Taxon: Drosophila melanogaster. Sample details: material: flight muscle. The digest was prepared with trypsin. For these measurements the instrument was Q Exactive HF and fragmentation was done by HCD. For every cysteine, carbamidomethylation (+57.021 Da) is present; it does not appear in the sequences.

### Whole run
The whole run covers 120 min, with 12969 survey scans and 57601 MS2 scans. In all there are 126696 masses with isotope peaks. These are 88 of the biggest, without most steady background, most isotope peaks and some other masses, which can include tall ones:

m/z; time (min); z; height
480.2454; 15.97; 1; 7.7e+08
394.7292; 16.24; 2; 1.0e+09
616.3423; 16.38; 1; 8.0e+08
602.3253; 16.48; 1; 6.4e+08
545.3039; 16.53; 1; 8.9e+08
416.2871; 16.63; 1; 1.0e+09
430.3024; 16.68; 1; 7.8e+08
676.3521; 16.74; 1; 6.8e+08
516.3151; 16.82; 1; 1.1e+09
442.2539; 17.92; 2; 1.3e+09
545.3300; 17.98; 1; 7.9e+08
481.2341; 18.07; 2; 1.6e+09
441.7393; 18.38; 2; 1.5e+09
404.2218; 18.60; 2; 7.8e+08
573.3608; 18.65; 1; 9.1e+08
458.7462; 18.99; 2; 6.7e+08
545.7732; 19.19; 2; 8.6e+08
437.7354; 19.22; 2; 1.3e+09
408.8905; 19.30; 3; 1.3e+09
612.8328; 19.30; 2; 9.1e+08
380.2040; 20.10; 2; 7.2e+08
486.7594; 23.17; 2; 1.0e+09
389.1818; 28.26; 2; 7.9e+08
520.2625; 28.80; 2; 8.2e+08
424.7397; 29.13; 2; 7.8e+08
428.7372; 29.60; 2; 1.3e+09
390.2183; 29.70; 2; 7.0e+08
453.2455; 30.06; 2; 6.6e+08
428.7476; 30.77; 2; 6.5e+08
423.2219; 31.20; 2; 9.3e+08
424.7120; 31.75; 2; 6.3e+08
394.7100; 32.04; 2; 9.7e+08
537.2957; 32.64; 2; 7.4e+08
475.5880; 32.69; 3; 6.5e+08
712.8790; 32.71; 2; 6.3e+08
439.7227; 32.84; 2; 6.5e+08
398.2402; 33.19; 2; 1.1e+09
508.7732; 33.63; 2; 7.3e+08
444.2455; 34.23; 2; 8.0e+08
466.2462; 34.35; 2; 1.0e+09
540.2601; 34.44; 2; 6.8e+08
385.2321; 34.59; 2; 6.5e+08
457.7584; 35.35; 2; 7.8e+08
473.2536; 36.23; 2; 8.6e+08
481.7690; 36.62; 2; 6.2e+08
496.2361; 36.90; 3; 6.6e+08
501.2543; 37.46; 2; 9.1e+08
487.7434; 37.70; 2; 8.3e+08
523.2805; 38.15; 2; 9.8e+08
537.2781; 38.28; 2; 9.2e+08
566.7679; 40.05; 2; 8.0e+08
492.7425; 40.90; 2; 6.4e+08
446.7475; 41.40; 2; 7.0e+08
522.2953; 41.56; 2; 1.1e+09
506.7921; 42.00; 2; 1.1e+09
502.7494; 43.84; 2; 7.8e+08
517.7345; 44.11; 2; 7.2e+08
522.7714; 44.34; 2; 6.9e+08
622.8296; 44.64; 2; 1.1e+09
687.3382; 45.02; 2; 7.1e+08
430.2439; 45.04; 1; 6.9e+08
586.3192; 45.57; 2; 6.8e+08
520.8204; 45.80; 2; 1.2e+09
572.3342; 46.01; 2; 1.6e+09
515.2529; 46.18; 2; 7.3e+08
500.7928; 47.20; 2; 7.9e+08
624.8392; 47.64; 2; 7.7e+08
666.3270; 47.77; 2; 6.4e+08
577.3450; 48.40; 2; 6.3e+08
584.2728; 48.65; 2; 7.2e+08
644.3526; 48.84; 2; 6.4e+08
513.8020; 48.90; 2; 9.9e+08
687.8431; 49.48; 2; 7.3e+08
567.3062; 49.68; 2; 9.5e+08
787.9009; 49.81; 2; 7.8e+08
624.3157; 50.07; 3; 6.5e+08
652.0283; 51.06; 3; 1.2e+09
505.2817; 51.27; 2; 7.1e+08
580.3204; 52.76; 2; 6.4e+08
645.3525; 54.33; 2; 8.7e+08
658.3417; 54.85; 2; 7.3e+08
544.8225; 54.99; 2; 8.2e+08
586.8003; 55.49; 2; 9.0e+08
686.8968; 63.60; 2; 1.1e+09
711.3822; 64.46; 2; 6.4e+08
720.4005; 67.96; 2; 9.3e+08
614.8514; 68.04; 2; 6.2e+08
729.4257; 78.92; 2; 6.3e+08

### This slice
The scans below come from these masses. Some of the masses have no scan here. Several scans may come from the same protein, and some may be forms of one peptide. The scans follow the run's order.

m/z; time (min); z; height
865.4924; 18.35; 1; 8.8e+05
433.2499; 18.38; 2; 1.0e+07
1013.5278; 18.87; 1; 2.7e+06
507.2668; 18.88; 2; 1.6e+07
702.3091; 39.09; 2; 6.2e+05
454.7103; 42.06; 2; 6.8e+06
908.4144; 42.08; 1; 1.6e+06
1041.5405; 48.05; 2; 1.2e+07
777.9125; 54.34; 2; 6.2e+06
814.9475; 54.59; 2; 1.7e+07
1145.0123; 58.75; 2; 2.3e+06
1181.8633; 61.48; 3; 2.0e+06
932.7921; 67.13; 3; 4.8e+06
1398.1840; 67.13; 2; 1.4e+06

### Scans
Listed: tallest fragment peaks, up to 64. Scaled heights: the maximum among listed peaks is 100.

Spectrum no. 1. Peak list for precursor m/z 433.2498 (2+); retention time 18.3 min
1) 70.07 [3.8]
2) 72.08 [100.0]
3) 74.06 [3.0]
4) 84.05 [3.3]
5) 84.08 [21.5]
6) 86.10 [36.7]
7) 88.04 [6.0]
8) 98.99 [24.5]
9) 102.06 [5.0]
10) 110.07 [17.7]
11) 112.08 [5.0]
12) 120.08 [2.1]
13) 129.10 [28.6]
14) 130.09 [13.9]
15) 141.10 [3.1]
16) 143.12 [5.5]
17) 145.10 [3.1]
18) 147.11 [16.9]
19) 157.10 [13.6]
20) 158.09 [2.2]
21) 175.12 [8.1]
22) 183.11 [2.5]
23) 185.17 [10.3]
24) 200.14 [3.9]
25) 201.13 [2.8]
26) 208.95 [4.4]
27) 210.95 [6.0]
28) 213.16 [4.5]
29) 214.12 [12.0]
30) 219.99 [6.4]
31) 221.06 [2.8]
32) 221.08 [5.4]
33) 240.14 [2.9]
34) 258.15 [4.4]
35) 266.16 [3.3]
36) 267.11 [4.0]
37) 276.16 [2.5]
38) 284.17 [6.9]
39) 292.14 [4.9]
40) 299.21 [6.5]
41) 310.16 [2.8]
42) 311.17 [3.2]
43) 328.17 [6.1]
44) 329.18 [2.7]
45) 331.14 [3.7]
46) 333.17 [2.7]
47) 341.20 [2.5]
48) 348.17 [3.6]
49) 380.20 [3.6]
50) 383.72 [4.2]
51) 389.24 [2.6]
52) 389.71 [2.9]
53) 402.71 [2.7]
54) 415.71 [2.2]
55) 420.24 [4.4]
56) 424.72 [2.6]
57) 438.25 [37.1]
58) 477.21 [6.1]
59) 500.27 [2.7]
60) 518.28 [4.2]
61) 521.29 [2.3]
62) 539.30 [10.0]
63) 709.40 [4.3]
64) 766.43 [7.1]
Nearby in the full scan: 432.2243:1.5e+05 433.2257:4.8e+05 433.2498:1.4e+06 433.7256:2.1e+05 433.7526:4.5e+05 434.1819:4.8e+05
Ions assigned: {"147.11": "y1 +K", "284.17": "y2 +H", "341.20": "y3 +G", "438.25": "y4 +P", "539.30": "y5 +T", "709.40": "y7 +GL", "766.43": "y8 +G", "383.72": "y8²⁺", "157.10": "b2 +VG", "214.12": "b3 +G", "130.09": "y1-NH3", "266.16": "y2-H2O", "420.24": "y4-H2O", "521.29": "y5-H2O", "129.10": "a2", "292.14": "int PGH", "329.18": "int GGLT", "70.07": "imm(P)", "72.08": "imm(V)", "74.06": "imm(T)", "84.08": "imm(K-NH3)", "86.10": "imm(L/I)", "110.07": "imm(H)"}
Best hit: VGGLTPGHK
Estimated confidence: very strong, 99%
Next best: nothing close

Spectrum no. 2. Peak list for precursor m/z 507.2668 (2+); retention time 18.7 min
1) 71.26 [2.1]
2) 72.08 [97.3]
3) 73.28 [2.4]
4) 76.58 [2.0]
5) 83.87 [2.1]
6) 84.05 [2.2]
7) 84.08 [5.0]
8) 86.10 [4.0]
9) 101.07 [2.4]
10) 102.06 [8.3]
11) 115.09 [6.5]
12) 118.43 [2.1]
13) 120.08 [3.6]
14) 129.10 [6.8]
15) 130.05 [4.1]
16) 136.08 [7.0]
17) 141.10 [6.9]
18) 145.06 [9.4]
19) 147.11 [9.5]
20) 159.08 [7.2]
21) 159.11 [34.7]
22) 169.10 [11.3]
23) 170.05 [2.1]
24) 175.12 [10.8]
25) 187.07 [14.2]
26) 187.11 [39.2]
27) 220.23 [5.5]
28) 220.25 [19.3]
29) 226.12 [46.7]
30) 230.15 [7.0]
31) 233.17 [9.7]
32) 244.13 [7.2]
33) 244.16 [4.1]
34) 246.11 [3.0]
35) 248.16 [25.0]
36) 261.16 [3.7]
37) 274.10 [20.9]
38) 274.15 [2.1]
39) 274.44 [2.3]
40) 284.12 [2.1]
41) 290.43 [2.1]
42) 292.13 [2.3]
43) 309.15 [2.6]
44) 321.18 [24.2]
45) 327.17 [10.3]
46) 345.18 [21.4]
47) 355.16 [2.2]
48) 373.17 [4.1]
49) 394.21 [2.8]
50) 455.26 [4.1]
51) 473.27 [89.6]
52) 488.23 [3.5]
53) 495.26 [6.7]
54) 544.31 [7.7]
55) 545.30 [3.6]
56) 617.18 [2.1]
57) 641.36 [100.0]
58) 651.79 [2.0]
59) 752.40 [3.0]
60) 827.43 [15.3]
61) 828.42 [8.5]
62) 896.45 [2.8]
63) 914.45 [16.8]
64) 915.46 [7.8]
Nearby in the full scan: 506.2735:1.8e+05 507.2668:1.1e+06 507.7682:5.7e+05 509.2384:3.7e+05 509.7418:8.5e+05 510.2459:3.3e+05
Ions assigned: {"147.11": "y1 +K", "248.16": "y2 +T", "473.27": "y4 +PQ", "544.31": "y5 +A", "641.36": "y6 +P", "321.18": "y6²⁺", "827.43": "y8 +GE", "187.11": "b2 +VS", "244.13": "b3 +G", "373.17": "b4 +E", "129.10": "y1-H2O", "230.15": "y2-H2O", "455.26": "y4-H2O", "752.40": "y7-H2O", "896.45": "y9-H2O", "169.10": "b2-H2O", "226.12": "b3-H2O", "355.16": "b4-H2O", "159.11": "a2", "345.18": "a4", "145.06": "int SG", "159.08": "int GE-CO", "187.07": "int GE", "274.10": "int SGE", "284.12": "int GEP", "309.15": "int PQT-H2O", "327.17": "int PQT", "394.21": "int PAPQ", "495.26": "int PAPQT", "72.08": "imm(V)", "84.05": "imm(E-H2O)", "84.08": "imm(K-NH3)", "101.07": "imm(Q)", "102.06": "imm(E)"}
Best hit: VSGEPAPQTK
Estimated confidence: very strong, 99%
Next best: nothing close

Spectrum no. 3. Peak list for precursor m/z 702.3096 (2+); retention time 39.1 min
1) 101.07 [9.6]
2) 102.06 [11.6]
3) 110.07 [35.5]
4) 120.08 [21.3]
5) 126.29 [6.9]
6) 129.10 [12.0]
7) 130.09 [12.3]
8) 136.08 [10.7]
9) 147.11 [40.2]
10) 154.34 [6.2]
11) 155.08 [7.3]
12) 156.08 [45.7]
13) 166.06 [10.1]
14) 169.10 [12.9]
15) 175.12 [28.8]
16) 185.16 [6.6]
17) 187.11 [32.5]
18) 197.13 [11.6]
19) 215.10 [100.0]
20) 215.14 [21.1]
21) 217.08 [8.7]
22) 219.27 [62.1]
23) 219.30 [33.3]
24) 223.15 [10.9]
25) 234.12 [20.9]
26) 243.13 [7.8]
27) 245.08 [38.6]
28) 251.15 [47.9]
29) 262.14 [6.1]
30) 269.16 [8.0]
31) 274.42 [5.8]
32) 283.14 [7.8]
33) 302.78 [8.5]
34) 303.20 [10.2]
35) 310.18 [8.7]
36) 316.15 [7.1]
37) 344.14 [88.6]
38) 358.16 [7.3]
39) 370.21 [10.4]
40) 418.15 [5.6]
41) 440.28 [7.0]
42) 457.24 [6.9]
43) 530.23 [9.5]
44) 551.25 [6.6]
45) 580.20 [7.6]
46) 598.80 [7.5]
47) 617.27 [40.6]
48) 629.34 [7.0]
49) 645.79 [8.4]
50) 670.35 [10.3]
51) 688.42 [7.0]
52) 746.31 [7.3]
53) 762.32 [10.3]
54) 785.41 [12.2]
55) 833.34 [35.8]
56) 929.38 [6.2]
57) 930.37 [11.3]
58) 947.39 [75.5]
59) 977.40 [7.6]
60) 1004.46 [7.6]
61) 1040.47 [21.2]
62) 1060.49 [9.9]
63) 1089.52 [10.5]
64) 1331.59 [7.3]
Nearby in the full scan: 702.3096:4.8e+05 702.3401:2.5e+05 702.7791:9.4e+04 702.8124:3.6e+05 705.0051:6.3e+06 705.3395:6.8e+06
Ions assigned: {"156.08": "y1 +H", "269.16": "y2 +L", "370.21": "y3 +T", "530.23": "y4 +C", "617.27": "y5 +S", "746.31": "y6 +E", "833.34": "y7 +S", "947.39": "y8 +N", "1060.49": "y9 +I", "215.10": "b2 +VD", "344.14": "b3 +E", "251.15": "y2-H2O", "929.38": "y8-H2O", "930.37": "y8-NH3", "187.11": "a2", "316.15": "a3", "197.13": "int TL-H2O", "215.14": "int TL", "217.08": "int SE", "243.13": "int EI", "245.08": "int DE", "358.16": "int DEI", "102.06": "imm(E)", "110.07": "imm(H)"}
Best hit: VDEINSESCTLH
Estimated confidence: very strong, 99%
Next best: nothing close

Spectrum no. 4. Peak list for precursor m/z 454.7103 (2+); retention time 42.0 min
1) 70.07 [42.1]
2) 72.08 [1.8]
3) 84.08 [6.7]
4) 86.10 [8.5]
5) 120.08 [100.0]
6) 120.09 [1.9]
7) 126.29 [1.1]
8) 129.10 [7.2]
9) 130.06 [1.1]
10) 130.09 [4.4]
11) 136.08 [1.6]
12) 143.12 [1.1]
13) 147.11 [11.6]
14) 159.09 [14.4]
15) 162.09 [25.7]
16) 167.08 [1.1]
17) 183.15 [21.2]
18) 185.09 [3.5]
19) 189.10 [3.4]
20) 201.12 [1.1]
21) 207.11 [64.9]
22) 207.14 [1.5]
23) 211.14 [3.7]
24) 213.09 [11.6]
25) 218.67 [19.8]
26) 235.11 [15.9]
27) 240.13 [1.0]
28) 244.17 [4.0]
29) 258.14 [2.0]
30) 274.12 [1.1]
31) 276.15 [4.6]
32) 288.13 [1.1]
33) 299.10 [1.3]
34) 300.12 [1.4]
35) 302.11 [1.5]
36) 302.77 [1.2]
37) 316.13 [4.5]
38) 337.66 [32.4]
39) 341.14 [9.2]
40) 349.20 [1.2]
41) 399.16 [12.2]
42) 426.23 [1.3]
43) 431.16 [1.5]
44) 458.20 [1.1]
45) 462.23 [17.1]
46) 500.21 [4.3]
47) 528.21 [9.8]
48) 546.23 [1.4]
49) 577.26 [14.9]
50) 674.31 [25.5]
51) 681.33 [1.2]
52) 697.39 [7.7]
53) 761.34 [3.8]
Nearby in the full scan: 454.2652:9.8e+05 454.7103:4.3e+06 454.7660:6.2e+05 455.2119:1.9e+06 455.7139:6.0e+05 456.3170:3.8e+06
Ions assigned: {"147.11": "y1 +K", "276.15": "y2 +E", "462.23": "y3 +W", "577.26": "y4 +D", "674.31": "y5 +P", "337.66": "y5²⁺", "761.34": "y6 +S", "235.11": "b2 +FS", "129.10": "y1-H2O", "130.09": "y1-NH3", "258.14": "y2-H2O", "207.11": "a2", "167.08": "int SP-H2O", "185.09": "int SP", "213.09": "int PD", "274.12": "int DW-CO", "288.13": "int WE-CO", "300.12": "int SPD", "302.11": "int DW", "316.13": "int WE", "399.16": "int PDW", "431.16": "int DWE", "528.21": "int PDWE", "70.07": "imm(P)", "84.08": "imm(K-NH3)", "120.08": "imm(F)", "159.09": "imm(W)"}
Best hit: FSPDWEK
Estimated confidence: very strong, 99%
Next best: nothing close

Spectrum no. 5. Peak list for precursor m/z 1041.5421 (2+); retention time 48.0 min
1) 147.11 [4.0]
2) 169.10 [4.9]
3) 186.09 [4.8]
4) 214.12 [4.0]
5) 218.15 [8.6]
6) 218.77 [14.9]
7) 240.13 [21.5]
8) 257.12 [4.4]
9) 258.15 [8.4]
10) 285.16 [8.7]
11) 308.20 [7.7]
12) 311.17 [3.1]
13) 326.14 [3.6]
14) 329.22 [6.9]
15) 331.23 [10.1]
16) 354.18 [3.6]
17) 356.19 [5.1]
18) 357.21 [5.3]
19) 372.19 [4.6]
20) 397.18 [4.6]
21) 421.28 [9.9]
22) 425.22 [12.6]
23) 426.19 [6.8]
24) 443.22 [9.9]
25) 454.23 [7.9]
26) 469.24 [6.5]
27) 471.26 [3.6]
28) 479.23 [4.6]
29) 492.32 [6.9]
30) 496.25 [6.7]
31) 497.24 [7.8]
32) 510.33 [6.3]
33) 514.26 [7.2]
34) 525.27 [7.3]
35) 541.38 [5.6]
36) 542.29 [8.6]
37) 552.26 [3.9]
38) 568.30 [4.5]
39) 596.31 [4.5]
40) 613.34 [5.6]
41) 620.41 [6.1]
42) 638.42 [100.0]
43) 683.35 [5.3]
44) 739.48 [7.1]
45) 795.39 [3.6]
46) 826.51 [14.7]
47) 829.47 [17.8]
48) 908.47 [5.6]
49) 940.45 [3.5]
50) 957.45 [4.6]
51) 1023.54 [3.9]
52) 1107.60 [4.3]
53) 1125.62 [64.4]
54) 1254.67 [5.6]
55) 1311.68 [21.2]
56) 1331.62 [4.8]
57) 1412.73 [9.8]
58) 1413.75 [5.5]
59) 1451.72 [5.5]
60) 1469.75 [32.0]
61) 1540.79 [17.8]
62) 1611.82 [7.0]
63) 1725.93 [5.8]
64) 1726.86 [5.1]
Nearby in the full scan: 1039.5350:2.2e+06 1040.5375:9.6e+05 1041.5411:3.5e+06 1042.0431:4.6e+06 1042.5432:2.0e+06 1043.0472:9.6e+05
Ions assigned: {"147.11": "y1 +K", "218.15": "y2 +A", "331.23": "y3 +I", "541.38": "y5 +PI", "638.42": "y6 +P", "739.48": "y7 +T", "826.51": "y8 +S", "1125.62": "y11 +PSD", "1254.67": "y12 +E", "1311.68": "y13 +G", "1412.73": "y14 +T", "1469.75": "y15 +G", "1540.79": "y16 +A", "1611.82": "y17 +A", "258.15": "b3 +VSA", "357.21": "b4 +V", "471.26": "b5 +N", "542.29": "b6 +A", "613.34": "b7 +A", "957.45": "b11", "1107.60": "y11-H2O", "1451.72": "y15-H2O", "169.10": "b2-H2O", "240.13": "b3-H2O", "454.23": "b5-NH3", "525.27": "b6-NH3", "596.31": "b7-NH3", "940.45": "b11-NH3", "329.22": "a4", "186.09": "int NA", "214.12": "int VN", "257.12": "int NAA", "285.16": "int AVN", "308.20": "int PPI", "356.19": "int AVNA", "372.19": "int SAVN", "421.28": "int PPII", "492.32": "int PPIIA"}
Best hit: VSAVNAAGTGEPSDSTPPIIAK
Estimated confidence: very strong, 99%
Next best: nothing close

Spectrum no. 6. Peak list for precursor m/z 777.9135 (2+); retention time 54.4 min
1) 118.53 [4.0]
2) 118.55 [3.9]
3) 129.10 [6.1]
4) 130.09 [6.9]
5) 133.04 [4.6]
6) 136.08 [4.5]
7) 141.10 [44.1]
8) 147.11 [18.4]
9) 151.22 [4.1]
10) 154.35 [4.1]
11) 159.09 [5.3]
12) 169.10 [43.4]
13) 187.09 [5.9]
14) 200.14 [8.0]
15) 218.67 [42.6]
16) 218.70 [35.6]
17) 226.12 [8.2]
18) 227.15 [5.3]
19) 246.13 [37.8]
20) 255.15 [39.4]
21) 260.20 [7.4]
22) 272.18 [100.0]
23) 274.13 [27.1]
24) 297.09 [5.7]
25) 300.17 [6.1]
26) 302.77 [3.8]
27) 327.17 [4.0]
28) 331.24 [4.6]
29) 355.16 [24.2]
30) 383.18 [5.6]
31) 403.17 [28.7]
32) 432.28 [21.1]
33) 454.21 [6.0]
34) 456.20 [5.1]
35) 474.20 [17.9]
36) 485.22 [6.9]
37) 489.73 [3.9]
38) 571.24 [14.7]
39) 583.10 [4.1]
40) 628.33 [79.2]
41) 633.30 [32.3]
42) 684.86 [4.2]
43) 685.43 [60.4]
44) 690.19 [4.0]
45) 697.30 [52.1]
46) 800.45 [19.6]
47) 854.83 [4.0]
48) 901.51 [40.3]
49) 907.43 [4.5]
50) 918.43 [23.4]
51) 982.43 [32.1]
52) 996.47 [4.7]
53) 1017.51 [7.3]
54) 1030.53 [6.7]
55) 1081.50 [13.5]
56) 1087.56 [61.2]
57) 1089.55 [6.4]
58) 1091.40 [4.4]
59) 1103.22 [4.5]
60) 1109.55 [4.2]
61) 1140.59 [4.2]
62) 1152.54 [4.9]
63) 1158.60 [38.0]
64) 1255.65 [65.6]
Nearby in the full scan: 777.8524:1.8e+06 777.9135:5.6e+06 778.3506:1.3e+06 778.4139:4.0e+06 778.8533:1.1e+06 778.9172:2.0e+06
Ions assigned: {"147.11": "y1 +K", "260.20": "y2 +L", "331.24": "y3 +A", "432.28": "y4 +T", "685.43": "y7 +GPV", "800.45": "y8 +D", "901.51": "y9 +T", "1030.53": "y10 +E", "1087.56": "y11 +G", "1158.60": "y12 +A", "1255.65": "y13 +P", "628.33": "y13²⁺", "684.86": "y14²⁺ +I", "300.17": "b2 +WI", "129.10": "y1-H2O", "130.09": "y1-NH3", "1140.59": "y12-H2O", "272.18": "a2", "141.10": "int PA-CO", "169.10": "int PA", "226.12": "int PAG", "355.16": "int PAGE", "571.24": "int PAGETD", "159.09": "imm(W)"}
Best hit: WIPAGETDGPVTALK
Estimated confidence: very strong, 99%
Next best: nothing close
Apparently also in the isolation window: CLEAVGLDPDM[+15.9949]YR [z=2] - b3 403.17, b4 474.20, y3 485.22, y5 697.30, y8 982.43, y9 1081.50, y10 1152.54

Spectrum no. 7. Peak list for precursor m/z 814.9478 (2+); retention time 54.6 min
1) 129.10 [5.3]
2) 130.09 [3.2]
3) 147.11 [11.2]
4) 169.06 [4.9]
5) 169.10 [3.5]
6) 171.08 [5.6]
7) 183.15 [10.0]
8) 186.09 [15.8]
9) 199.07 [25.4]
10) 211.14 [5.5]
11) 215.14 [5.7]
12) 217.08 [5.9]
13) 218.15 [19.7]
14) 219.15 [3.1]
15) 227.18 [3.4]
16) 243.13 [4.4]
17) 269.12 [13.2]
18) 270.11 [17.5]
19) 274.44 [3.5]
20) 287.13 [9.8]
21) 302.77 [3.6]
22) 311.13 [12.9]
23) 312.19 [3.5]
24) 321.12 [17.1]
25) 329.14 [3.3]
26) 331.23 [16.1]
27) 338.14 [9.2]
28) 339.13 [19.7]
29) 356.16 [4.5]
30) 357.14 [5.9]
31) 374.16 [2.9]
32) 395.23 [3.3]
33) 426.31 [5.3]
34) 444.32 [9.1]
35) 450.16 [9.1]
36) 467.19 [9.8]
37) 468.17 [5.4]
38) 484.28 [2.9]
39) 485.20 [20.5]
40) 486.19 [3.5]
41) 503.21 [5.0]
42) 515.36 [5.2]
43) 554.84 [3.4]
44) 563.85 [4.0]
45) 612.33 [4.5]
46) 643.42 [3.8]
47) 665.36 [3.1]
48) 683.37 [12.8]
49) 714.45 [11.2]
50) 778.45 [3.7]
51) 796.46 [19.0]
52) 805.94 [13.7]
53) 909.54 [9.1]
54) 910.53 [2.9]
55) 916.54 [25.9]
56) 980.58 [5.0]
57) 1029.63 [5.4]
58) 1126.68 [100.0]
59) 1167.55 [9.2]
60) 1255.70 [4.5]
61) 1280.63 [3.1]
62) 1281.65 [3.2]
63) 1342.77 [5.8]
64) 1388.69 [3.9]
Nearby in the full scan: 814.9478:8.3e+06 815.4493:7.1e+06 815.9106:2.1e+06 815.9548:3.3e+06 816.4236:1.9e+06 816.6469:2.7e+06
Ions assigned: {"147.11": "y1 +K", "218.15": "y2 +A", "331.23": "y3 +I", "444.32": "y4 +I", "515.36": "y5 +A", "643.42": "y6 +Q", "714.45": "y7 +A", "916.54": "y9 +TT", "1029.63": "y10 +L", "1126.68": "y11 +P", "563.85": "y11²⁺", "1342.77": "y13 +SE", "186.09": "b2 +QG", "287.13": "b3 +T", "374.16": "b4 +S", "503.21": "b5 +E", "129.10": "y1-H2O", "130.09": "y1-NH3", "554.84": "y11-H2O²⁺", "169.06": "b2-NH3", "269.12": "b3-H2O", "270.11": "b3-NH3", "356.16": "b4-H2O", "357.14": "b4-NH3", "485.20": "b5-H2O", "486.19": "b5-NH3", "1167.55": "b12-H2O", "1280.63": "b13-H2O", "1281.65": "b13-NH3", "805.94": "precursor-H2O²⁺", "183.15": "int PL-CO", "199.07": "int SE-H2O", "211.14": "int PL", "215.14": "int LT", "217.08": "int SE", "227.18": "int II", "312.19": "int PLT", "484.28": "int PLTTA", "612.33": "int PLTTAQ"}
Best hit: QGTSEPLTTAQAIIAK
Estimated confidence: very strong, 99%
Next best: nothing close

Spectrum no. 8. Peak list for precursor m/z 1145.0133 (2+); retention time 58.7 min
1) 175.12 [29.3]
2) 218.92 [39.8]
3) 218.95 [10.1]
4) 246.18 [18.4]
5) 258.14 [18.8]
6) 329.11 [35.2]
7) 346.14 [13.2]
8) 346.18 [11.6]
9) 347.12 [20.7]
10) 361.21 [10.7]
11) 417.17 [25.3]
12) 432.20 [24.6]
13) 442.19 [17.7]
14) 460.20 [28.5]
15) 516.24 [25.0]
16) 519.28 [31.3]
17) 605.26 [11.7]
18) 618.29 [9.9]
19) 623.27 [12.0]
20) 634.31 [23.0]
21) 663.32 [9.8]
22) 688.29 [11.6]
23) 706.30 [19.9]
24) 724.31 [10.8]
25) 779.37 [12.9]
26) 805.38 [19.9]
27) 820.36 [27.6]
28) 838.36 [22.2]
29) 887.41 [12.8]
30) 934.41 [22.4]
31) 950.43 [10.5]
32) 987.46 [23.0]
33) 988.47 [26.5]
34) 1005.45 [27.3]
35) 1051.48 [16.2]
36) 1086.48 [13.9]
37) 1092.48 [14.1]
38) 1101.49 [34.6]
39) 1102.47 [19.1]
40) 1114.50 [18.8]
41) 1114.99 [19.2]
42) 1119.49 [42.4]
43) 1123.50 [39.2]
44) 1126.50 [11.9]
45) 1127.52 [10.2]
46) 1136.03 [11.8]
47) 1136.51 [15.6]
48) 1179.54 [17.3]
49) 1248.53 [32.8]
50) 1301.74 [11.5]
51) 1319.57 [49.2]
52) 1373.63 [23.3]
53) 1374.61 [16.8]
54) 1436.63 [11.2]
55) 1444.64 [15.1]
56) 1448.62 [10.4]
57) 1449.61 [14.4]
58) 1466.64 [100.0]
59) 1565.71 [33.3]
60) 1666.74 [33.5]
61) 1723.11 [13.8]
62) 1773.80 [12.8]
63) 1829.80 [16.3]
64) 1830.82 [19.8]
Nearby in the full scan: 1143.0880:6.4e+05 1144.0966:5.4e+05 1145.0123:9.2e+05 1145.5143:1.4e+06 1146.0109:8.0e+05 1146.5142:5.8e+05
Ions assigned: {"246.18": "y2 +VK", "361.21": "y3 +D", "519.28": "y5 +SA", "634.31": "y6 +D", "820.36": "y8 +GE", "934.41": "y9 +N", "1005.45": "y10 +A", "1119.49": "y11 +N", "1248.53": "y12 +E", "1319.57": "y13 +A", "1466.64": "y14 +F", "1565.71": "y15 +V", "1666.74": "y16 +T", "1101.49": "y21²⁺", "347.12": "b4", "460.20": "b5 +I", "623.27": "b6 +Y", "724.31": "b7 +T", "1102.47": "y11-NH3", "1448.62": "y14-H2O", "1449.61": "y14-NH3", "1092.48": "y21-H2O²⁺", "329.11": "b4-H2O", "442.19": "b5-H2O", "605.26": "b6-H2O", "706.30": "b7-H2O", "805.38": "b8-H2O", "258.14": "int SGI"}
Best hit: SDSGIYTVFAENANGEDSADVK
Estimated confidence: very strong, 99%
Next best: nothing close

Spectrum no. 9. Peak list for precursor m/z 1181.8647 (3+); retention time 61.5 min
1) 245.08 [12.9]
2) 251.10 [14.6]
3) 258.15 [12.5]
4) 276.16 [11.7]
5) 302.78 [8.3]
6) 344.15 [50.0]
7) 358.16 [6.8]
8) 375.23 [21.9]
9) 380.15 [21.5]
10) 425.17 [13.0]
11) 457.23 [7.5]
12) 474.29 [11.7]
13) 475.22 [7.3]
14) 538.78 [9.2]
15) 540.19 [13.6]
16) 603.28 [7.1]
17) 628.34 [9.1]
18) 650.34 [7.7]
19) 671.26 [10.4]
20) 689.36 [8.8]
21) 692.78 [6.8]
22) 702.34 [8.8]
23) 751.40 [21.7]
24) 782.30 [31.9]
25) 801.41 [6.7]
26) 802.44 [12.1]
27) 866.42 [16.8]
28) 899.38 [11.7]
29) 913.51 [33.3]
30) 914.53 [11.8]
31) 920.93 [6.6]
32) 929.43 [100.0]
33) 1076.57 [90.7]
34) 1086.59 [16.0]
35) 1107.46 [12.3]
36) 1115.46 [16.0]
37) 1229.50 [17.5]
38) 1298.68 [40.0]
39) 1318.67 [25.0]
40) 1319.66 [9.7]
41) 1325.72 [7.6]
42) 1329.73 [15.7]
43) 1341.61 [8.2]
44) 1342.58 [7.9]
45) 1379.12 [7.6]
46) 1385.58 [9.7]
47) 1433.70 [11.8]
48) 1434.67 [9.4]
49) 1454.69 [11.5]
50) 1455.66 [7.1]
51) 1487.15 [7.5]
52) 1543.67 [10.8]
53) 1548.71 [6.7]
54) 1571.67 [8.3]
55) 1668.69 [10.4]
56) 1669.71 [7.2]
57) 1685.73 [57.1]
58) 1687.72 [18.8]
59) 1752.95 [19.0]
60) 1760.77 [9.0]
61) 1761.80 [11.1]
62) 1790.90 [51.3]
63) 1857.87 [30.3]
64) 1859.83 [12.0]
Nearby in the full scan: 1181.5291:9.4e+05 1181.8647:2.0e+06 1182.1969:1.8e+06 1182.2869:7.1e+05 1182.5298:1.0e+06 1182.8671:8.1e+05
Ions assigned: {"276.16": "y2 +EK", "375.23": "y3 +V", "474.29": "y4 +V", "751.40": "y6 +NY", "866.42": "y7 +D", "1076.57": "y9 +PI", "538.78": "y9²⁺", "1318.67": "y12 +GGQ", "1433.70": "y13 +D", "1548.71": "y14 +D", "1760.77": "y16 +PD", "1857.87": "y17 +P", "929.43": "y17²⁺", "1543.67": "y27²⁺", "344.15": "b3 +VDE", "457.23": "b4 +I", "1385.58": "b12", "1571.67": "b13 +W", "1685.73": "b14 +N", "258.15": "y2-H2O", "920.93": "y17-NH3²⁺", "1668.69": "b14-NH3", "245.08": "int DE", "358.16": "int DEI", "425.17": "int PPDD", "540.19": "int PPDDD", "603.28": "int PIDNY", "702.34": "int PIDNYV"}
Best hit: VDEINSESCTLHWNPPDDDGGQPIDNYVVEK at M+1
Estimated confidence: very strong, 98%
Next best: nothing close

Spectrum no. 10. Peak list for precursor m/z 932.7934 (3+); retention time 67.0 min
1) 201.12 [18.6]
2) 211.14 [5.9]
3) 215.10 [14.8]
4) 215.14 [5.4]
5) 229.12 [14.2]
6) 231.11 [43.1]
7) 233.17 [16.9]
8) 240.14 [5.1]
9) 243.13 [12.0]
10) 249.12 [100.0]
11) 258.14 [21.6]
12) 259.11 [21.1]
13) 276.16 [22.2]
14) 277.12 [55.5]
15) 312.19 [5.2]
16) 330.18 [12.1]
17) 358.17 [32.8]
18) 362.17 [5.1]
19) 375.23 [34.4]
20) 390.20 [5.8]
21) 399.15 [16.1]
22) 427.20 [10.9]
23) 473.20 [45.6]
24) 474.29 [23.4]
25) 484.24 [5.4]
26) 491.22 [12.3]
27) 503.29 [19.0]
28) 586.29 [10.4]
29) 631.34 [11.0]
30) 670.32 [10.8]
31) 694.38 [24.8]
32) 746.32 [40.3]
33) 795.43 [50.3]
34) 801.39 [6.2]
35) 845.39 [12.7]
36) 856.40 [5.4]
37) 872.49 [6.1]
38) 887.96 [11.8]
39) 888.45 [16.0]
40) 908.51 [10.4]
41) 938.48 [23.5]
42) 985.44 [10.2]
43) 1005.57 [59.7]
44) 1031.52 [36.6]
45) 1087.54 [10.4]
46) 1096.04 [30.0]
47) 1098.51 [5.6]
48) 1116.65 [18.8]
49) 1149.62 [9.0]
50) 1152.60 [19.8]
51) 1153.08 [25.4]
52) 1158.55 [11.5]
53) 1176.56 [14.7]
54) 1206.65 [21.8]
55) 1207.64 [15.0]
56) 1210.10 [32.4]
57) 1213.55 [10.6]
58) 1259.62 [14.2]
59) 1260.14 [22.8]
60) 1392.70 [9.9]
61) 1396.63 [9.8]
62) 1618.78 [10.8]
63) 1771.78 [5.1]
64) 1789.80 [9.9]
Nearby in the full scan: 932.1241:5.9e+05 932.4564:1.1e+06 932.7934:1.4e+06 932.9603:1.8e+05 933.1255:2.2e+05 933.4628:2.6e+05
Ions assigned: {"276.16": "y2 +EK", "375.23": "y3 +V", "474.29": "y4 +V", "694.38": "y6 +GY", "795.43": "y7 +T", "908.51": "y8 +I", "1005.57": "y9 +P", "503.29": "y9²⁺", "1149.62": "y11 +GS", "1206.65": "y12 +G", "1392.70": "y14 +AD", "1618.78": "y16 +PE", "887.96": "y17²⁺ +R", "938.48": "y18²⁺ +T", "1031.52": "y19²⁺ +W", "1096.04": "y20²⁺ +E", "1152.60": "y21²⁺ +L", "1210.10": "y22²⁺ +D", "1259.62": "y23²⁺ +V", "277.12": "b2 +EF", "491.22": "b4 +VD", "1176.56": "b9", "1789.80": "b16", "258.14": "y2-H2O", "801.39": "y16-NH3²⁺", "1087.54": "y20-NH3²⁺", "259.11": "b2-H2O", "358.17": "b3-H2O", "473.20": "b4-H2O", "586.29": "b5-H2O", "1158.55": "b9-H2O", "1771.78": "b16-H2O", "249.12": "a2", "201.12": "int DL-CO", "211.14": "int PI", "215.10": "int VD", "215.14": "int IT", "229.12": "int DL", "243.13": "int LE", "312.19": "int PIT", "362.17": "int FVD", "888.45": "y17²⁺ isotope"}
Best hit: EFVDLEWTRPEADGGSPITGYVVEK at M+2
Estimated confidence: very strong, 99%
Next best: nothing close

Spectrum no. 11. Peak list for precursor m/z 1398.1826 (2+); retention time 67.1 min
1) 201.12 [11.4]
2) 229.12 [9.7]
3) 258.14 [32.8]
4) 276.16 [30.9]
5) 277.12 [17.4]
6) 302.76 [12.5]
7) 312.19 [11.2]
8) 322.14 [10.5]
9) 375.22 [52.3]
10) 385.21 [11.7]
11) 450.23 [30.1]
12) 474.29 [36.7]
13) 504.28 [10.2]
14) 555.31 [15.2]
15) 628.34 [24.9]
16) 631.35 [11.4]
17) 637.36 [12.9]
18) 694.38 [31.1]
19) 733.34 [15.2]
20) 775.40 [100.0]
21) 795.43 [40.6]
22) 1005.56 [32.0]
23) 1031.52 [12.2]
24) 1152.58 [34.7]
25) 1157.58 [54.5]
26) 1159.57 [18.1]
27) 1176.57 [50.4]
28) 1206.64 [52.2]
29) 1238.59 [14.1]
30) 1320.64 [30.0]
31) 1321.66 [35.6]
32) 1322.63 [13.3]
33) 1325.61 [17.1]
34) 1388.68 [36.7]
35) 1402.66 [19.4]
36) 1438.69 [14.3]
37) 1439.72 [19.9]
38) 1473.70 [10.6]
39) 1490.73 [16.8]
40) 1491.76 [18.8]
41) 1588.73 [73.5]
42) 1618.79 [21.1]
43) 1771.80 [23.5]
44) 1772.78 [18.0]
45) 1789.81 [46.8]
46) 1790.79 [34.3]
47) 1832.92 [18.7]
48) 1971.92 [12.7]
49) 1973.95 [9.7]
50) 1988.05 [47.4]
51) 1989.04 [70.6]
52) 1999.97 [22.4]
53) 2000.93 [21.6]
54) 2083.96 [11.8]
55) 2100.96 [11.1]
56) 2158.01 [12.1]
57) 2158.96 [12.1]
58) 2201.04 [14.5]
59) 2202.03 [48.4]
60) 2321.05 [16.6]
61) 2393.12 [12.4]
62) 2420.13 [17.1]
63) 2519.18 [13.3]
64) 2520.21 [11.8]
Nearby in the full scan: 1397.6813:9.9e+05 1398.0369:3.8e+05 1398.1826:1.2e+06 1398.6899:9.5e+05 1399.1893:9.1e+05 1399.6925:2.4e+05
Ions assigned: {"276.16": "y2 +EK", "375.22": "y3 +V", "474.29": "y4 +V", "637.36": "y5 +Y", "694.38": "y6 +G", "795.43": "y7 +T", "1005.56": "y9 +PI", "1206.64": "y12 +GGS", "1321.66": "y13 +D", "1618.79": "y16 +PEA", "1031.52": "y19²⁺ +WTR", "1152.58": "y21²⁺ +LE", "277.12": "b2 +EF", "733.34": "b6", "1176.57": "b9 +WTR", "1402.66": "b11 +PE", "1473.70": "b12 +A", "1588.73": "b13 +D", "1789.81": "b16 +GGS", "2158.01": "b20", "2321.05": "b21 +Y", "2420.13": "b22 +V", "258.14": "y2-H2O", "1771.80": "b16-H2O", "1772.78": "b16-NH3", "2083.96": "b19-NH3", "1388.68": "precursor-H2O²⁺", "201.12": "int DL-CO", "229.12": "int DL", "312.19": "int PIT", "322.14": "int TGY", "631.35": "int PITGYV"}
Best hit: EFVDLEWTRPEADGGSPITGYVVEK at M+1
Estimated confidence: very strong, 99%
Next best: nothing close

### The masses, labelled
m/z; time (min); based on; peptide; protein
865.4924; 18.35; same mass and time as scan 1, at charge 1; VGGLTPGHK; Bent, isoform I (L0MN91)
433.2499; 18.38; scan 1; VGGLTPGHK; Bent, isoform I (L0MN91)
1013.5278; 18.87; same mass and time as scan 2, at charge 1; VSGEPAPQTK; Bent, isoform I (L0MN91)
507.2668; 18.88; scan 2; VSGEPAPQTK; Bent, isoform I (L0MN91)
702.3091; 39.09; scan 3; VDEINSESCTLH; Bent, isoform I (L0MN91)
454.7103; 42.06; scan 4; FSPDWEK; Bent, isoform I (L0MN91)
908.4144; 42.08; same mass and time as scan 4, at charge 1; FSPDWEK; Bent, isoform I (L0MN91)
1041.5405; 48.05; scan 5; VSAVNAAGTGEPSDSTPPIIAK; Bent, isoform I (L0MN91)
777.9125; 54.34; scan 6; WIPAGETDGPVTALK; Bent, isoform I (L0MN91)
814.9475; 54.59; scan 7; QGTSEPLTTAQAIIAK; Bent, isoform I (L0MN91)
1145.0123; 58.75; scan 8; SDSGIYTVFAENANGEDSADVK; Bent, isoform I (L0MN91)
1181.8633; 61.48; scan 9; VDEINSESCTLHWNPPDDDGGQPIDNYVVEK at M+1; Bent, isoform I (L0MN91)
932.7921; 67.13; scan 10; EFVDLEWTRPEADGGSPITGYVVEK at M+2; Bent, isoform I (L0MN91)
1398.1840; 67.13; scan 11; EFVDLEWTRPEADGGSPITGYVVEK at M+1; Bent, isoform I (L0MN91)

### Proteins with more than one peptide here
- Scans 1, 2, 3, 4, 5, 6, 7, 8, 9, 10 and 11: 10 peptides of Bent, isoform I (bt, L0MN91). These scans cover residues 4885-4906, 4936-4945, 4978-4999, 5015-5045, 5053-5076, 5087-5102, 5122-5146 and 5150-5156 of its 8866 residues.